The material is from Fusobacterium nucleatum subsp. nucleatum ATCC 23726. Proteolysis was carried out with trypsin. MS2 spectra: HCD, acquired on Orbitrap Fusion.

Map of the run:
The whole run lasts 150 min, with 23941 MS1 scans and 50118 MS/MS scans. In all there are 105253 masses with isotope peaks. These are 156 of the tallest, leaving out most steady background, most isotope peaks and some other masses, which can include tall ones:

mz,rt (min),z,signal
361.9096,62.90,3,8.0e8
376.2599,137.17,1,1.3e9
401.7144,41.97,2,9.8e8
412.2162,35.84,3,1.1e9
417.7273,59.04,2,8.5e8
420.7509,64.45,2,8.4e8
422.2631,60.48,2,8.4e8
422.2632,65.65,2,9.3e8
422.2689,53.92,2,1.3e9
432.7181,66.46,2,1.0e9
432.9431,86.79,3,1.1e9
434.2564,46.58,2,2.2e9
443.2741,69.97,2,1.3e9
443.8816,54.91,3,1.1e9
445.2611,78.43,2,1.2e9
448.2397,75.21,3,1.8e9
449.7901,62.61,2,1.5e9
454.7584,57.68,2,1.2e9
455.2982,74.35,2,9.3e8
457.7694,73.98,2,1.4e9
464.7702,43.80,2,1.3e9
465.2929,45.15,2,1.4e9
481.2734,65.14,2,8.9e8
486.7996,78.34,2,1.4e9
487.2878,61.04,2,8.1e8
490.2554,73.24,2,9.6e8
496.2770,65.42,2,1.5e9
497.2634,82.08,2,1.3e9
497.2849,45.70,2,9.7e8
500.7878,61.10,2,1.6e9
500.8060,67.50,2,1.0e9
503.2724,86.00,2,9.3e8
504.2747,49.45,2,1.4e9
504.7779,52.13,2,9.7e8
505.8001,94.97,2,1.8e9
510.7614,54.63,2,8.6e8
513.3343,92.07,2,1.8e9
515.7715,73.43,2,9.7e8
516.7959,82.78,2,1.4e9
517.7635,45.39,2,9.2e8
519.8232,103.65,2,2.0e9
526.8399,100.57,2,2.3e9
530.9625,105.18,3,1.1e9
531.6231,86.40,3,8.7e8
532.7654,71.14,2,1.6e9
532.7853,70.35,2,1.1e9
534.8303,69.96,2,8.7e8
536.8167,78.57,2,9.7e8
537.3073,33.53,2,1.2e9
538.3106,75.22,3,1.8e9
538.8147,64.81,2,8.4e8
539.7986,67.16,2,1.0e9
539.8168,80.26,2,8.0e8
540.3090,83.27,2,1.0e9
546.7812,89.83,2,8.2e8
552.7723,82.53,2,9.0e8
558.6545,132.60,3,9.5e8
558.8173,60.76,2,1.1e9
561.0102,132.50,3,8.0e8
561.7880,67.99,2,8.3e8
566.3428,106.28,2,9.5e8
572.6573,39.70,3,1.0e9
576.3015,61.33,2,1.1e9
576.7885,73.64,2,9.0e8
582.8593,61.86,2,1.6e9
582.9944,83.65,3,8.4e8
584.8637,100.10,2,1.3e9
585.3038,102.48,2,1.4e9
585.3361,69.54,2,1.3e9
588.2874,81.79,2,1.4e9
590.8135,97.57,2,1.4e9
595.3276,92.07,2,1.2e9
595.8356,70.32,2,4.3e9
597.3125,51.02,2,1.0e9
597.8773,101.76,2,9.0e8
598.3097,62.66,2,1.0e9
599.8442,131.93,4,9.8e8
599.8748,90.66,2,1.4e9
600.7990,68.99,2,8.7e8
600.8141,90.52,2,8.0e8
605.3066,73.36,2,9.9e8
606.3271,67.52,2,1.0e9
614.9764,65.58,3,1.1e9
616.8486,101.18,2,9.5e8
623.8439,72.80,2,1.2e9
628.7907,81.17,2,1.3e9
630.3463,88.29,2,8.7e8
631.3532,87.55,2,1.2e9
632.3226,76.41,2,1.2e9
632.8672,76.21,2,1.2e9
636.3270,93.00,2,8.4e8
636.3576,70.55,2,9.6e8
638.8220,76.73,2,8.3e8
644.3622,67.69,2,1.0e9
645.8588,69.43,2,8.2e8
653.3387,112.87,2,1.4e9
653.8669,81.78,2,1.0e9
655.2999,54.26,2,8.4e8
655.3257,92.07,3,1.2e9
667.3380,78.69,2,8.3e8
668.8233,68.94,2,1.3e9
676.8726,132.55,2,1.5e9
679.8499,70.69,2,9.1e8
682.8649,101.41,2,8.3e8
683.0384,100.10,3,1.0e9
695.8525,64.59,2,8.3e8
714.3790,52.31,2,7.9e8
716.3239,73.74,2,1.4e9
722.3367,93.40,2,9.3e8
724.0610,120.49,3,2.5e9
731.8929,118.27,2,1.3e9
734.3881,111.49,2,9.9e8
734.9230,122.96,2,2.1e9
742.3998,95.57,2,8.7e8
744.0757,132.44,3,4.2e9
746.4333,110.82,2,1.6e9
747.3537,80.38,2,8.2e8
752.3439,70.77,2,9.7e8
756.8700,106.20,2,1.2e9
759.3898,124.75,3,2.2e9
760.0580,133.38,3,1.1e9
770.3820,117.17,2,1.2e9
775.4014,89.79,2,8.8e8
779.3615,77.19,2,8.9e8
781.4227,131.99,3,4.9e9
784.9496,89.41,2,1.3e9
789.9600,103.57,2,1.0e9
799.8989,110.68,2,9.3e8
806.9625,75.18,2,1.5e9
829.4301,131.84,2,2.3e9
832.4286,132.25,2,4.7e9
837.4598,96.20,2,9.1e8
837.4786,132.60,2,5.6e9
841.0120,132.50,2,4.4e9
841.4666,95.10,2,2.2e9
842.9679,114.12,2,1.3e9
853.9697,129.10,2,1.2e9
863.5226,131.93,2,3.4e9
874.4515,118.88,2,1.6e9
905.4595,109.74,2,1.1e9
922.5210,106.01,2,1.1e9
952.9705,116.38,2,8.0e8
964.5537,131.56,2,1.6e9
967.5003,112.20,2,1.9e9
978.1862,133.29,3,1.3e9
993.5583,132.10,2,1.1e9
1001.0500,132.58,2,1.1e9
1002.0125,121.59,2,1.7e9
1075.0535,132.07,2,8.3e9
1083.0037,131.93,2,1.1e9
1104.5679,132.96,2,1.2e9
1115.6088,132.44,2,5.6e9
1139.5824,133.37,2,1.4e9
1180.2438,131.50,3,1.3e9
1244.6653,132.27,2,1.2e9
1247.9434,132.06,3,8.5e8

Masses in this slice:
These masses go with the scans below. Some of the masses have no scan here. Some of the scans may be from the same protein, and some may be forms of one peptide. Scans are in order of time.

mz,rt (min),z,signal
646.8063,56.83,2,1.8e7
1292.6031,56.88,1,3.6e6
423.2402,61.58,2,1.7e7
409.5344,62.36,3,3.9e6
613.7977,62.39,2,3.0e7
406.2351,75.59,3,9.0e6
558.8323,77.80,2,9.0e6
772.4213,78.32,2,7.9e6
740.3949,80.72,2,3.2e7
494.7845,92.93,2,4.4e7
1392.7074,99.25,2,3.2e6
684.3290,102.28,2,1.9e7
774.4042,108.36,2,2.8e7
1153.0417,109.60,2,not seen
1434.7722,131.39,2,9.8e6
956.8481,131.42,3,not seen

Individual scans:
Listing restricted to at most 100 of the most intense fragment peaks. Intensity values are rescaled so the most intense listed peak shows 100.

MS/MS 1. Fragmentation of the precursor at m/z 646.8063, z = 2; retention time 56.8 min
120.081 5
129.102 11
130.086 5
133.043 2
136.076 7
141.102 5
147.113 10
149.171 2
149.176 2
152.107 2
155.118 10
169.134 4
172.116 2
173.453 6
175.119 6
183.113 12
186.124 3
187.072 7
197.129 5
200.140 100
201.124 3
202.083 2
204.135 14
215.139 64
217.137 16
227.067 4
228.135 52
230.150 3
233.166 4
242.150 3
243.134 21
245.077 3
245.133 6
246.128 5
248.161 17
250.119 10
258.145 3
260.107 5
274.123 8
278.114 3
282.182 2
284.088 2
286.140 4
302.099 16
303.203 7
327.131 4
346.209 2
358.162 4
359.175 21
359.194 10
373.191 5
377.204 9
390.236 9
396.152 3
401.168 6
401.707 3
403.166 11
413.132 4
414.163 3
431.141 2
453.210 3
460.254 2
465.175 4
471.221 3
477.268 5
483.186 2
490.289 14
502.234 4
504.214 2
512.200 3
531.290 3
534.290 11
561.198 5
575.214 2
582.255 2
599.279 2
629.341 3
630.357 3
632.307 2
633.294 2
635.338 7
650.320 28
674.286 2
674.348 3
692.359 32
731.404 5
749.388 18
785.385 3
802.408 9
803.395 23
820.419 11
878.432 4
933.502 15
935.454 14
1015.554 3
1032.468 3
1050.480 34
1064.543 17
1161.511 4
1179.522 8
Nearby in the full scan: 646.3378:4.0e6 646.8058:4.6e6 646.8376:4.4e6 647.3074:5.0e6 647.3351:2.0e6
Identified fragments:
mz,ion
147.113,y1
248.161,y2
377.204,y3
490.289,y4
650.320,y5
749.388,y6
878.432,y7
935.454,y8
1050.480,y9
1179.522,y10
243.134,b2
358.162,b3
129.102,y1-H2O
130.086,y1-NH3
230.150,y2-H2O
359.194,y3-H2O
632.307,y5-H2O
633.294,y5-NH3
1032.468,y9-H2O
1161.511,y10-H2O
215.139,a2
284.088,EDG-H2O internal
286.140,GEV internal
302.099,EDG internal
373.191,VC[+57.0215]L internal
401.168,DGEV internal
403.166,C[+57.0215]LE internal
431.141,EDGE internal
502.234,EVC[+57.0215]L internal
504.214,C[+57.0215]LET internal
133.043,imm. C(cam)
Call: LEDGEVC[+57.0215]LETK
P(correct): 99%
Probable second peptide in the scan: NIMIQGTGSSVGK [z=2] - y2 204.135, b2 228.135, y3 303.203, b3 359.175, y4 390.236, y5 477.268, y6 534.290, y7 635.338, y8 692.359, y9 820.419, y10 933.502, y11 1064.543

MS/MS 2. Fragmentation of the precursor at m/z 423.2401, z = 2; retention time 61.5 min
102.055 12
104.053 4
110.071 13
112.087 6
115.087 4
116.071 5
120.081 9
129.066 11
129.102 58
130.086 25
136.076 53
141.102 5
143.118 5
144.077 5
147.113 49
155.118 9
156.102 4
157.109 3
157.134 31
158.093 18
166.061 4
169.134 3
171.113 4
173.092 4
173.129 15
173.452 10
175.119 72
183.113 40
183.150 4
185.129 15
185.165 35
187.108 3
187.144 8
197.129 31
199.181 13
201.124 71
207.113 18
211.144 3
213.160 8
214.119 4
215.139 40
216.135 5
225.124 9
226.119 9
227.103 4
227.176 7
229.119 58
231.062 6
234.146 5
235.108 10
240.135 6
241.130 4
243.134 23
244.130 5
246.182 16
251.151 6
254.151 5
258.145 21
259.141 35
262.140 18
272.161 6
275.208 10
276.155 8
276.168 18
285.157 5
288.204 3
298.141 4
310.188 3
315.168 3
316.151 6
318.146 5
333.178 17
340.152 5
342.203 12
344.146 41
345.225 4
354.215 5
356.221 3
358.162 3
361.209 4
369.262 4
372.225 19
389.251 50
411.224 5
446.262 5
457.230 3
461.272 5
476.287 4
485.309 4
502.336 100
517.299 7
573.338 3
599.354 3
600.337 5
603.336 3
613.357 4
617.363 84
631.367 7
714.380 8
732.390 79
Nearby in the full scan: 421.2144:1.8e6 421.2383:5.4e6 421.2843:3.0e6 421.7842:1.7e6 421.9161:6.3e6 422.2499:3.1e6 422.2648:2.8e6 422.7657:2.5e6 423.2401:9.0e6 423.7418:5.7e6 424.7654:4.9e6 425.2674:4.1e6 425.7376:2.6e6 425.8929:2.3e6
Identified fragments:
mz,ion
175.119,y1
276.168,y2
389.251,y3
502.336,y4
617.363,y5
732.390,y6
229.119,b2
344.146,b3
457.230,b4
157.109,y1-H2O
158.093,y1-NH3
259.141,y2-NH3
372.225,y3-NH3
485.309,y4-NH3
599.354,y5-H2O
600.337,y5-NH3
714.380,y6-H2O
201.124,a2
316.151,a3
187.144,LT-CO internal
197.129,LT-H2O internal
199.181,IL-CO internal
215.139,LT internal
227.176,IL internal
231.062,DD internal
342.203,DIL internal
112.087,imm. R-NH3
Call: LDDILTR
P(correct): 99%

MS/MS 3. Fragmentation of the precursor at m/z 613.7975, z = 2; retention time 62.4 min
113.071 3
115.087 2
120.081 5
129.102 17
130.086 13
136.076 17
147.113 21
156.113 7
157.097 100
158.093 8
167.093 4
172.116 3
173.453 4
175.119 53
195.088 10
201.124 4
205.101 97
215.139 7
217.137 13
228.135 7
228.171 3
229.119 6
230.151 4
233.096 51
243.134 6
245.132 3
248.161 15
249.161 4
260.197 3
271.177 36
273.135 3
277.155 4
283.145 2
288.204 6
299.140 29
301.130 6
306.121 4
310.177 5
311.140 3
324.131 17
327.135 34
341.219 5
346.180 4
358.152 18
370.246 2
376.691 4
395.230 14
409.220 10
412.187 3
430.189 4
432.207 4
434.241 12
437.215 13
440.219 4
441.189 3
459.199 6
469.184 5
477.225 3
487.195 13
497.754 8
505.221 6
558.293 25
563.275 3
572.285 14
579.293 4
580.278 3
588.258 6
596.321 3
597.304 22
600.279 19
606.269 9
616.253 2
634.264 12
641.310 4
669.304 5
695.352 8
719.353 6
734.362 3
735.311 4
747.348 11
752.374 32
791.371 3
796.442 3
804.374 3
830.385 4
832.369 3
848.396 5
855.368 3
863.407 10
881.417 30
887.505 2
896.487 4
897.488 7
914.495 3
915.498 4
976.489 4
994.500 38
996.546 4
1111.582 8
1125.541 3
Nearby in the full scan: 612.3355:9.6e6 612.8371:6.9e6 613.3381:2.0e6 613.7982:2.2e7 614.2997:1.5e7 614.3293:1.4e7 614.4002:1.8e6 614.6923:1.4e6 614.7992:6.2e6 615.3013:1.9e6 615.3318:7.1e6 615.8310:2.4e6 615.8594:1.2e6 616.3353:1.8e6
Identified fragments:
mz,ion
147.113,y1
248.161,y2
395.230,y3
558.293,y4
695.352,y5
752.374,y6
376.691,y6++
881.417,y7
994.500,y8
497.754,y8++
1125.541,y9
563.275,y9++
233.096,b2
346.180,b3
669.304,b6
832.369,b7
129.102,y1-H2O
130.086,y1-NH3
230.151,y2-H2O
734.362,y6-H2O
863.407,y7-H2O
432.207,y7-H2O++
976.489,y8-H2O
205.101,a2
641.310,a6
804.374,a7
306.121,EGH-H2O internal
324.131,EGH internal
358.152,GHY internal
412.187,YFT internal
437.215,LEGH internal
487.195,EGHY internal
505.221,GHYF internal
120.081,imm. F
136.076,imm. Y
Call: TMLEGHYFTK
P(correct): 99%

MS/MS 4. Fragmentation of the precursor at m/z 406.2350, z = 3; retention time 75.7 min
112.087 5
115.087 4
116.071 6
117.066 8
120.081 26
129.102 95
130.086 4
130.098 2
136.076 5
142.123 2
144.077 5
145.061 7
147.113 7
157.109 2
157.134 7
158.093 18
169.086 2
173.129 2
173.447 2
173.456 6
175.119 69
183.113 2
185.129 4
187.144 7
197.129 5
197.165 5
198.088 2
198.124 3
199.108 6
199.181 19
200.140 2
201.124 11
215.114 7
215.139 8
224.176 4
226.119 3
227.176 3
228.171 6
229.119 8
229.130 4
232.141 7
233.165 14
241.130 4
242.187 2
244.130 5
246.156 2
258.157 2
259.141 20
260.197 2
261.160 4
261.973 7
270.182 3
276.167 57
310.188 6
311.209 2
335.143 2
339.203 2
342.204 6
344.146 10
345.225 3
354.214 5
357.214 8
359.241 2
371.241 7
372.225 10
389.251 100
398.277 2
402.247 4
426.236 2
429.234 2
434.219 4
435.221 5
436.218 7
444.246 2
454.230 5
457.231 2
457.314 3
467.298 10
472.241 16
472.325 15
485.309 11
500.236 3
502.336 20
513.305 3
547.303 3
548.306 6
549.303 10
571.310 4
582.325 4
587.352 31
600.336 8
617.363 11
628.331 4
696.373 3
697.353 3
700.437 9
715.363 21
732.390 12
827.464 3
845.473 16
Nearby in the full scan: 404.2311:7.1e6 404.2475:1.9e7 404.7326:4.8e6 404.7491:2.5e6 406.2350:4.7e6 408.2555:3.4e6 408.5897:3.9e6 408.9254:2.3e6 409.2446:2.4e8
Compared with scan 2, the neutral mass is about 371.22 Da heavier. The peaks in common include that scan's y1, y2, y3, y4, y5 and y6. Moved by the same mass: scan 2's b2 to 600.336 (b6 here), b3 to 715.363 (b7 here).
Identified fragments:
mz,ion
175.119,y1
276.167,y2
389.251,y3
502.336,y4
617.363,y5
732.390,y6
845.473,y7
145.061,b2
244.130,b3
372.225,b4
485.309,b5
600.336,b6
715.363,b7
157.109,y1-H2O
158.093,y1-NH3
258.157,y2-H2O
259.141,y2-NH3
371.241,y3-H2O
827.464,y7-H2O
226.119,b3-H2O
354.214,b4-H2O
467.298,b5-H2O
582.325,b6-H2O
697.353,b7-H2O
117.066,a2
457.314,a5
187.144,LT-CO internal
197.129,LT-H2O internal
199.181,IL-CO internal
201.124,LD-CO internal
215.139,LT internal
227.176,IL internal
228.171,VK internal
229.119,LD internal
242.187,KL internal
342.204,DIL internal
344.146,LDD internal
357.214,KLD internal
398.277,GVKL internal
457.231,LDDI internal
472.241,KLDD internal
112.087,imm. R-NH3
Call: SGVKLDDILTR
P(correct): 99%

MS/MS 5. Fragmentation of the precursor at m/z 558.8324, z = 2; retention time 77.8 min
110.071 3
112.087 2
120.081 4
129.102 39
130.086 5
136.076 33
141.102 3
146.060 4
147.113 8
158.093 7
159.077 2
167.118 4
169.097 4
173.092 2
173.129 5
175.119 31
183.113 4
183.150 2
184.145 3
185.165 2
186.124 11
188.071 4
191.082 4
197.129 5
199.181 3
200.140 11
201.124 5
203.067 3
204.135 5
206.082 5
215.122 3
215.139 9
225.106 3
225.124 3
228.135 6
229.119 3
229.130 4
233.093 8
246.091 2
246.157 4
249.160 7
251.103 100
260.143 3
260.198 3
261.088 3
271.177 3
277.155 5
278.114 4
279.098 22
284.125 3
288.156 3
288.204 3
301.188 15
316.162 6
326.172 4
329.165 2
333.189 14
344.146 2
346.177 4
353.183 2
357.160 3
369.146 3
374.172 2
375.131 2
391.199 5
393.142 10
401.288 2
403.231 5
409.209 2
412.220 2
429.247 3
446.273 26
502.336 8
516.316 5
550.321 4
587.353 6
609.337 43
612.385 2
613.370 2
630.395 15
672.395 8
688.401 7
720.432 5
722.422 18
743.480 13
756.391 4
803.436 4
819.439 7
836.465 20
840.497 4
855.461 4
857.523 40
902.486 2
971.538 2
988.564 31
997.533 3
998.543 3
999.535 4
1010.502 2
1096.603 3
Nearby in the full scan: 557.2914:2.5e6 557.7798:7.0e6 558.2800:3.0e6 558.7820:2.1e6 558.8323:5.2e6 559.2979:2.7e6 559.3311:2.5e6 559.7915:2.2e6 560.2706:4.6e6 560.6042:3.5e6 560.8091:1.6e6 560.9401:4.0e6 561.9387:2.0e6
Identified fragments:
mz,ion
175.119,y1
288.204,y2
401.288,y3
502.336,y4
630.395,y5
743.480,y6
857.523,y7
988.564,y8
260.143,b2
158.093,y1-NH3
271.177,y2-NH3
612.385,y5-H2O
613.370,y5-NH3
840.497,y7-NH3
971.538,y8-NH3
357.160,b3-NH3
550.321,precursor-NH3++
112.087,imm. R-NH3
Call: KMNLQTLLR
P(correct): 99%
Probable second peptide in the scan: DYNLYLSAR [z=2] - y2 246.157, b2 279.098, y3 333.189, b3 393.142, y4 446.273, y5 609.337, y6 722.422, y7 836.465, y8 999.535

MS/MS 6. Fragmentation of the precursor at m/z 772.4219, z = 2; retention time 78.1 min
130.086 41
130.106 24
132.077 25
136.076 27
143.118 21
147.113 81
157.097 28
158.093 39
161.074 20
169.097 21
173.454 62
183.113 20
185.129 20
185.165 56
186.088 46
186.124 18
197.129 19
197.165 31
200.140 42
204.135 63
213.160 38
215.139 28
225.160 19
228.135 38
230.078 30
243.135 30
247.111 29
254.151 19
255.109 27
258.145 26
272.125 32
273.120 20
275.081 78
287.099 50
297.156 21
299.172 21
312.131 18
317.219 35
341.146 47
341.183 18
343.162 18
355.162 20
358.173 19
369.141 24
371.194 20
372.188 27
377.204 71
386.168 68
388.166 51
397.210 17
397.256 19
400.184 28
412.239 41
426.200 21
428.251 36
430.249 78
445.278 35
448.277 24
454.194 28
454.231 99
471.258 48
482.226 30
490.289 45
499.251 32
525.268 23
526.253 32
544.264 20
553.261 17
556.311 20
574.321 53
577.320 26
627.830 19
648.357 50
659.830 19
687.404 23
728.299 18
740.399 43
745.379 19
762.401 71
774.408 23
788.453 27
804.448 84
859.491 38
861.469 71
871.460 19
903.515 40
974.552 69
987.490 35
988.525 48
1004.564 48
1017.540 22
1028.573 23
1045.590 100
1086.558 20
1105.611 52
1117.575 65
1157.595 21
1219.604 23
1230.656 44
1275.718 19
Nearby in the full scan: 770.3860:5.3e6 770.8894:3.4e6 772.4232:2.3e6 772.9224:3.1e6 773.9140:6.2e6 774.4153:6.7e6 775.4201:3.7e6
Identified fragments:
mz,ion
147.113,y1
377.204,y3
490.289,y4
648.357,y6
762.401,y7
861.469,y8
974.552,y9
1045.590,y10
157.097,b2
272.125,b3
386.168,b4
499.251,b5
130.086,y1-NH3
258.145,y2-H2O
745.379,y7-NH3
1028.573,y10-NH3
369.141,b4-NH3
482.226,b5-NH3
553.261,b6-NH3
358.173,a4
471.258,a5
255.109,NGT-H2O internal
273.120,NGT internal
287.099,GDN internal
299.172,NIA internal
343.162,DNI internal
372.188,VNGT internal
400.184,GDNI internal
Call: VGDNIALVNGTLTEK
P(correct): 99%

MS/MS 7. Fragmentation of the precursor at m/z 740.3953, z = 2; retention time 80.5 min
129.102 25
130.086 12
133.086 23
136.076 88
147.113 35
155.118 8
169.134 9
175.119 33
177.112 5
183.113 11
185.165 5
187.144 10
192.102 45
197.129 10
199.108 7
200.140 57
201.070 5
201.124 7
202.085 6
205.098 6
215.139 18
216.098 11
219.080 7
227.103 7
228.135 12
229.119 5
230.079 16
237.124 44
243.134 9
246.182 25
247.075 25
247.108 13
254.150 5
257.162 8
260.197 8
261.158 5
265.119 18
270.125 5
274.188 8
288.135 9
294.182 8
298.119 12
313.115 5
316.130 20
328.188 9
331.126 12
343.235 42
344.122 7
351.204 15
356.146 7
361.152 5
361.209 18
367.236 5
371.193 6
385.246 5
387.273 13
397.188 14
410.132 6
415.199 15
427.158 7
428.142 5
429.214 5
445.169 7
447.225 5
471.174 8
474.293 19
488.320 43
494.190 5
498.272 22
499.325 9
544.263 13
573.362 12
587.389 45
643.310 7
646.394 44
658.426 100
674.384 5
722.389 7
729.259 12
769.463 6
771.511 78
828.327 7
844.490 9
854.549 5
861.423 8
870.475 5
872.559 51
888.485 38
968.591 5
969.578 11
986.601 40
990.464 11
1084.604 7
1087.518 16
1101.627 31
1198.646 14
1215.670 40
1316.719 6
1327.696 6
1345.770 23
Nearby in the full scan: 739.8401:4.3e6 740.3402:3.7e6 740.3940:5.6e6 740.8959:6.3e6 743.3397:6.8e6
Identified fragments:
mz,ion
175.119,y1
274.188,y2
387.273,y3
488.320,y4
587.389,y5
658.426,y6
771.511,y7
872.559,y8
986.601,y9
1101.627,y10
1215.670,y11
1316.719,y12
265.119,b2
494.190,b4
257.162,y2-NH3
854.549,y8-H2O
968.591,y9-H2O
969.578,y9-NH3
1084.604,y10-NH3
1198.646,y11-NH3
247.108,b2-H2O
361.152,b3-H2O
237.124,a2
183.113,VT-H2O internal
187.144,TL-CO internal
197.129,TL-H2O internal
201.124,VT internal
215.139,TL internal
216.098,TN internal
230.079,ND internal
313.115,TND-H2O internal
331.126,TND internal
344.122,NDN internal
385.246,TLAV internal
445.169,TNDN internal
136.076,imm. Y
Call: YTNDNTLAVTLVR
P(correct): 98%

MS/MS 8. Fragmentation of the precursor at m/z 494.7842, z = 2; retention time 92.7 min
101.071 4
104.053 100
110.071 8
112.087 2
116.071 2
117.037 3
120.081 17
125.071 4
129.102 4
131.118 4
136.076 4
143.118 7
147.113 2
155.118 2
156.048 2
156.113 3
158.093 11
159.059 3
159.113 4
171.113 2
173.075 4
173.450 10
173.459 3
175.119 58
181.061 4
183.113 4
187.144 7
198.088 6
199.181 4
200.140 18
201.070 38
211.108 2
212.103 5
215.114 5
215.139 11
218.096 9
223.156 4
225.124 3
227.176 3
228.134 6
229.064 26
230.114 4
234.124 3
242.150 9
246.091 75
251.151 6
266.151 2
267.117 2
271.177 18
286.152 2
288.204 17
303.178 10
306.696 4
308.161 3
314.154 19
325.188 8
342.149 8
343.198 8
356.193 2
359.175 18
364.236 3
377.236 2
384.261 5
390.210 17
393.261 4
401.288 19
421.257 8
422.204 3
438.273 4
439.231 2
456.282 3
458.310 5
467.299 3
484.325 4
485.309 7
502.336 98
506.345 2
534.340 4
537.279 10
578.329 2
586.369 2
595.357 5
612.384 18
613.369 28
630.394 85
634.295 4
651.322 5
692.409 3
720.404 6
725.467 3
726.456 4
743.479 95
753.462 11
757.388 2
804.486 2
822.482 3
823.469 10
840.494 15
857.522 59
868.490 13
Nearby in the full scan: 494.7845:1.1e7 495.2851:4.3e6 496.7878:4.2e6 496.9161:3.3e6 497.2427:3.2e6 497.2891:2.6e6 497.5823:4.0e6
Relative to scan 5, this peptide measures about 128.10 Da lighter. The peaks in common include that scan's y1, y2, y3, y4, y5, y6 and y7.
Identified fragments:
mz,ion
175.119,y1
288.204,y2
401.288,y3
502.336,y4
630.394,y5
743.479,y6
857.522,y7
246.091,b2
359.175,b3
158.093,y1-NH3
271.177,y2-NH3
384.261,y3-NH3
484.325,y4-H2O
485.309,y4-NH3
612.384,y5-H2O
613.369,y5-NH3
306.696,y5-H2O++
725.467,y6-H2O
726.456,y6-NH3
840.494,y7-NH3
229.064,b2-NH3
342.149,b3-NH3
218.096,a2
187.144,TL-CO internal
199.181,LL-CO internal
200.140,NL-CO internal
212.103,QT-H2O internal
215.139,TL internal
227.176,LL internal
228.134,NL internal
230.114,QT internal
242.150,LQ internal
325.188,LQT-H2O internal
343.198,LQT internal
356.193,NLQ internal
456.282,LQTL internal
101.071,imm. Q
104.053,imm. M
112.087,imm. R-NH3
Call: MNLQTLLR
P(correct): 99%

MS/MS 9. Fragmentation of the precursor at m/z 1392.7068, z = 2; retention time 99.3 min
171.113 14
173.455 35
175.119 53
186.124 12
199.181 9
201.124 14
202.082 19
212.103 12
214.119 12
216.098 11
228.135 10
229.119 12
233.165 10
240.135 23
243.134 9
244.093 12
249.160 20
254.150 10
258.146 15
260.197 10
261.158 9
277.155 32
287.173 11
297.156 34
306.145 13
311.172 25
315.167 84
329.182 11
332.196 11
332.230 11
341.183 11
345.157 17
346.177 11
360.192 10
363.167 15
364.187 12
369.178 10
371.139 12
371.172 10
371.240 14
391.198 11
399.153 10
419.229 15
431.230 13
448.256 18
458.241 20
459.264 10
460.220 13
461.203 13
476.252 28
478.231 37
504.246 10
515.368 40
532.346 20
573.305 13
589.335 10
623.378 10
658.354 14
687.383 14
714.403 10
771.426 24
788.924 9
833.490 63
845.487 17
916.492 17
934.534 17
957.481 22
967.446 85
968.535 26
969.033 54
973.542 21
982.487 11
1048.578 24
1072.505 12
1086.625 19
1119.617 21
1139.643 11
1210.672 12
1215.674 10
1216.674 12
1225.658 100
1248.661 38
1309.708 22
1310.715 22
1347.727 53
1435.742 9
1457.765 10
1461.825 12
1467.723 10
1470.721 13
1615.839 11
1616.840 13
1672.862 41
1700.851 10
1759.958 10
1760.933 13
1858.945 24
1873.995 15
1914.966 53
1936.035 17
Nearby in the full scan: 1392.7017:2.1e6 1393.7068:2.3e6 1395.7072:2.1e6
Identified fragments:
mz,ion
175.119,y1
515.368,y4
845.487,y7
973.542,y8
1086.625,y9
1215.674,y10
1457.765,y12
1615.839,y14
1672.862,y15
1858.945,y16
202.082,b2
315.167,b3
478.231,b4
297.156,b3-H2O
460.220,b4-H2O
461.203,b4-NH3
573.305,b5-H2O
287.173,a3
216.098,GGT internal
346.177,SIY-H2O internal
364.187,SIY internal
1216.674,y10 iso1
1616.840,y14 iso1
Call: NSIYLYTAWGGTNQELQNTDVLKR
P(correct): 99%

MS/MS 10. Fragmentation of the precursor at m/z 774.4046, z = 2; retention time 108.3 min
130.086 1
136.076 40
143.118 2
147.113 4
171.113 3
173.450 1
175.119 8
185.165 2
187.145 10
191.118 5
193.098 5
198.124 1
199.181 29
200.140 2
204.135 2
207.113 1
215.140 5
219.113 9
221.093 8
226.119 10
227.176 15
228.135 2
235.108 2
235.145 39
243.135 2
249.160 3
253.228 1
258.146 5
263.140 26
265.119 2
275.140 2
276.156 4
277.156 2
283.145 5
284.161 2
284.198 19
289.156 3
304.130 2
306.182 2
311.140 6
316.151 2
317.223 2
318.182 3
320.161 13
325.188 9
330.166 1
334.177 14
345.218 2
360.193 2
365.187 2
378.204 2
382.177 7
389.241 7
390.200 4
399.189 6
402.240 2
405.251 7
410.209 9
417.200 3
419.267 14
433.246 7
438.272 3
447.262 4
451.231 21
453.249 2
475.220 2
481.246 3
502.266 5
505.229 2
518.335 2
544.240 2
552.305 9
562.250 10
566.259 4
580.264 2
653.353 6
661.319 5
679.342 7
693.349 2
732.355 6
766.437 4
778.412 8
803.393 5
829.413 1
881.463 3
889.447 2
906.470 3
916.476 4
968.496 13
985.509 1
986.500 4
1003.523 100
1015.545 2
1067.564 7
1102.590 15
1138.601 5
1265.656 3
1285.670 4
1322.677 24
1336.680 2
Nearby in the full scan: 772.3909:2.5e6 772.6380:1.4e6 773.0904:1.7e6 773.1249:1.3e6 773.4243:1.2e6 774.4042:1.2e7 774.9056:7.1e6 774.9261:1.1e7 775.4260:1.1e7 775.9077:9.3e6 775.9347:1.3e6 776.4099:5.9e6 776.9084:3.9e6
Identified fragments:
mz,ion
147.113,y1
276.156,y2
389.241,y3
552.305,y4
653.353,y5
766.437,y6
881.463,y7
968.496,y8
1067.564,y9
1138.601,y10
1285.670,y11
263.140,b2
410.209,b3
481.246,b4
130.086,y1-NH3
258.146,y2-H2O
235.145,a2
453.249,a4
316.151,SDL internal
318.182,FAV internal
330.166,DLT internal
360.193,LTY-H2O internal
378.204,LTY internal
382.177,YFA internal
417.200,SDLT internal
136.076,imm. Y
Call: VYFAVSDLTYLEK
P(correct): 99%
Probable second peptide in the scan: IIGYVPQVLDFER [z=2] - y1 175.119, b2 227.176, b3 284.198, b4 447.262, y3 451.231, y4 566.259, y5 679.342, y6 778.412, y7 906.470, y8 1003.523, y9 1102.590, y10 1265.656, y11 1322.677

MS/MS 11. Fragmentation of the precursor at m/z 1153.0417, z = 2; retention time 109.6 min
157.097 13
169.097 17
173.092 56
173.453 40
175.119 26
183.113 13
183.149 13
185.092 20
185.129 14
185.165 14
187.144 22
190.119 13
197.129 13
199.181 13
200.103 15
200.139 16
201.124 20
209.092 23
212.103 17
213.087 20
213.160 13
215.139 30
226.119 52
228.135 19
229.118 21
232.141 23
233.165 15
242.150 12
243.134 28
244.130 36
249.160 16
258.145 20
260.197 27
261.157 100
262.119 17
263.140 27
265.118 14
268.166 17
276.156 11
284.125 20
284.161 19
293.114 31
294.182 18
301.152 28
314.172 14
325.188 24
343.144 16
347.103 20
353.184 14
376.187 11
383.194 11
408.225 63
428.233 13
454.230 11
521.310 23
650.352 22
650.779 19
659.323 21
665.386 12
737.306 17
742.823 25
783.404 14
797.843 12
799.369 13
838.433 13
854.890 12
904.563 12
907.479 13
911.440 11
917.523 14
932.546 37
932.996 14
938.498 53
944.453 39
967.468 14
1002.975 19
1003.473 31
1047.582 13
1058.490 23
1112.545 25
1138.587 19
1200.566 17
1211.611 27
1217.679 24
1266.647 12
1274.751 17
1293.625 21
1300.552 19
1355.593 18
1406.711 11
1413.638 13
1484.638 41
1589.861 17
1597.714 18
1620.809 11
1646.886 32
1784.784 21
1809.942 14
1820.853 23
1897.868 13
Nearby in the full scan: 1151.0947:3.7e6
Identified fragments:
mz,ion
261.157,y2
408.225,y3
521.310,y4
650.352,y5
1820.853,y14
1002.975,y16++
173.092,b2
301.152,b3
1200.566,b11
1784.784,b15
1897.868,b16
244.130,y2-NH3
1058.490,y17-NH3++
284.125,b3-NH3
353.184,PSPA internal
1003.473,y16++ iso1
Call: TAQPSPAEFRDYYEELFNK
P(correct): 90%

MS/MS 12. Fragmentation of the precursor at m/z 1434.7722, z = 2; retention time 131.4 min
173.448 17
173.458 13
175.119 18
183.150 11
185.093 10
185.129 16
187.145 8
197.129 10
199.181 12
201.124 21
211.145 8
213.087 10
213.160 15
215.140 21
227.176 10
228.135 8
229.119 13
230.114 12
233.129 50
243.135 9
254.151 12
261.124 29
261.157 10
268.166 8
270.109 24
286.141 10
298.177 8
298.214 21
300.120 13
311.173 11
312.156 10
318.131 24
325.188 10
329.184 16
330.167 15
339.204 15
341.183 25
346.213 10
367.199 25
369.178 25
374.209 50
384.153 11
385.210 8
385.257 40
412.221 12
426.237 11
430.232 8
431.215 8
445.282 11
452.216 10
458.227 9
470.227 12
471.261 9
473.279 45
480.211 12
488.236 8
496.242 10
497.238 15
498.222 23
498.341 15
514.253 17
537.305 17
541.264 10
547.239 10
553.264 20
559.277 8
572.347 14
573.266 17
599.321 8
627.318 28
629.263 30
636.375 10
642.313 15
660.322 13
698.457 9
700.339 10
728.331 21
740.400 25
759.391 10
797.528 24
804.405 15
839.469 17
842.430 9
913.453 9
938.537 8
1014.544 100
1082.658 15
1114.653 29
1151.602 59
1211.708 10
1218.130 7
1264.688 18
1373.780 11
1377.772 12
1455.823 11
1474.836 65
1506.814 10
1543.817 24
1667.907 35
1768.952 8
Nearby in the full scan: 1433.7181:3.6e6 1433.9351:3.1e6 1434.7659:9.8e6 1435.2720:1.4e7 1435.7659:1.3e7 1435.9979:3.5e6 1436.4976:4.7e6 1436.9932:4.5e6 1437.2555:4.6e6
Identified fragments:
mz,ion
175.119,y1
385.257,y3
498.341,y4
698.457,y6
797.528,y7
1082.658,y10
1211.708,y11
1455.823,y13
1667.907,y15
1768.952,y16
185.129,b2
298.214,b3
Call: IAILTDSASDLTPDMIEGLDVTVIPIR
P(correct): 45%
Competing matches: IAILTDSASDITPDMIEGLDVTVIPIR, probability 45%
These differ only by I and L, which have the same mass.

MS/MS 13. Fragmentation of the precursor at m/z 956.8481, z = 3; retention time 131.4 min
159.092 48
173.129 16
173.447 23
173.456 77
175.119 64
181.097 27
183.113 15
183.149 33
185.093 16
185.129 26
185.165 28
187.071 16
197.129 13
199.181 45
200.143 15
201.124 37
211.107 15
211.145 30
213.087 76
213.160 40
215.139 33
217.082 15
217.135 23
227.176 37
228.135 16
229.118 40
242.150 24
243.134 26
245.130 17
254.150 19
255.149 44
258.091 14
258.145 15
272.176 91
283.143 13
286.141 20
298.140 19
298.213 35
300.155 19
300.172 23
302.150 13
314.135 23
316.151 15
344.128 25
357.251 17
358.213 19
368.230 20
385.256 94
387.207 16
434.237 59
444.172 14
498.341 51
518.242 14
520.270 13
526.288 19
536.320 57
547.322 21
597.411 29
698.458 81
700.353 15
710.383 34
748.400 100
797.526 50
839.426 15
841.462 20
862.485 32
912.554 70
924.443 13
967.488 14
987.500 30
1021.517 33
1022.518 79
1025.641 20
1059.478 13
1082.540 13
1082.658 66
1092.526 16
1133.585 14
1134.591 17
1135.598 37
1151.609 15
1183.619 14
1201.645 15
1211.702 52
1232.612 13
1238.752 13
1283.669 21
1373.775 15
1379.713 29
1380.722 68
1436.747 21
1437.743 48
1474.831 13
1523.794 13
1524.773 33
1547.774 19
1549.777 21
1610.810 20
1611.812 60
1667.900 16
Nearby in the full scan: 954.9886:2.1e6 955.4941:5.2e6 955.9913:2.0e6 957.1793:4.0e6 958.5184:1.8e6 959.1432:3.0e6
Identified fragments:
mz,ion
175.119,y1
385.256,y3
498.341,y4
597.411,y5
698.458,y6
797.526,y7
912.554,y8
1025.641,y9
1082.658,y10
1211.702,y11
1667.900,y15
185.129,b2
298.213,b3
987.500,b10
368.230,y3-NH3
1183.619,b12-H2O
286.141,GLD internal
298.140,SDL-H2O internal
300.155,IEG internal
314.135,TPD internal
316.151,SDL internal
344.128,PDM internal
Call: IAILTDSASDLTPDMIEGLDVTVIPIR
P(correct): 50%
Competing matches: IAILTDSASDITPDMIEGLDVTVIPIR, probability 50%
These differ only by I and L, which have the same mass.

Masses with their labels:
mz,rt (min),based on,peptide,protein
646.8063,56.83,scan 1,LEDGEVC[+57.0215]LETK,degV
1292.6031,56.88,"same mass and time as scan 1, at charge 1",LEDGEVC[+57.0215]LETK,degV
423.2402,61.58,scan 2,LDDILTR,degV
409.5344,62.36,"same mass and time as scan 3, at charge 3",TMLEGHYFTK,degV
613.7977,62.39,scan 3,TMLEGHYFTK,degV
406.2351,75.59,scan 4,SGVKLDDILTR,degV
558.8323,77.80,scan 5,KMNLQTLLR,degV
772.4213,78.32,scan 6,VGDNIALVNGTLTEK,degV
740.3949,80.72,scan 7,YTNDNTLAVTLVR,degV
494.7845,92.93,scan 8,MNLQTLLR,degV
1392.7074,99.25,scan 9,NSIYLYTAWGGTNQELQNTDVLKR,degV
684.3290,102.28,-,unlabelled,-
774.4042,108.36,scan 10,VYFAVSDLTYLEK,degV
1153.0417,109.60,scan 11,TAQPSPAEFRDYYEELFNK,degV
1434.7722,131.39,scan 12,IAILTDSASDLTPDMIEGLDVTVIPIR (I or L uncertain),degV
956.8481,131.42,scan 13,IAILTDSASDLTPDMIEGLDVTVIPIR (I or L uncertain),degV

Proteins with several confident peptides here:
- Scans 1, 2, 3, 4, 5, 6, 7, 8, 9, 10, 11, 12 and 13: 12 peptides of DAK2 domain fusion protein YloV (degV, D5REZ9). These scans cover residues 431-440, 443-451, 477-491, 506-518, 564-590, 622-640, 699-709, 719-731, 754-764 and 785-808 of its 845 residues.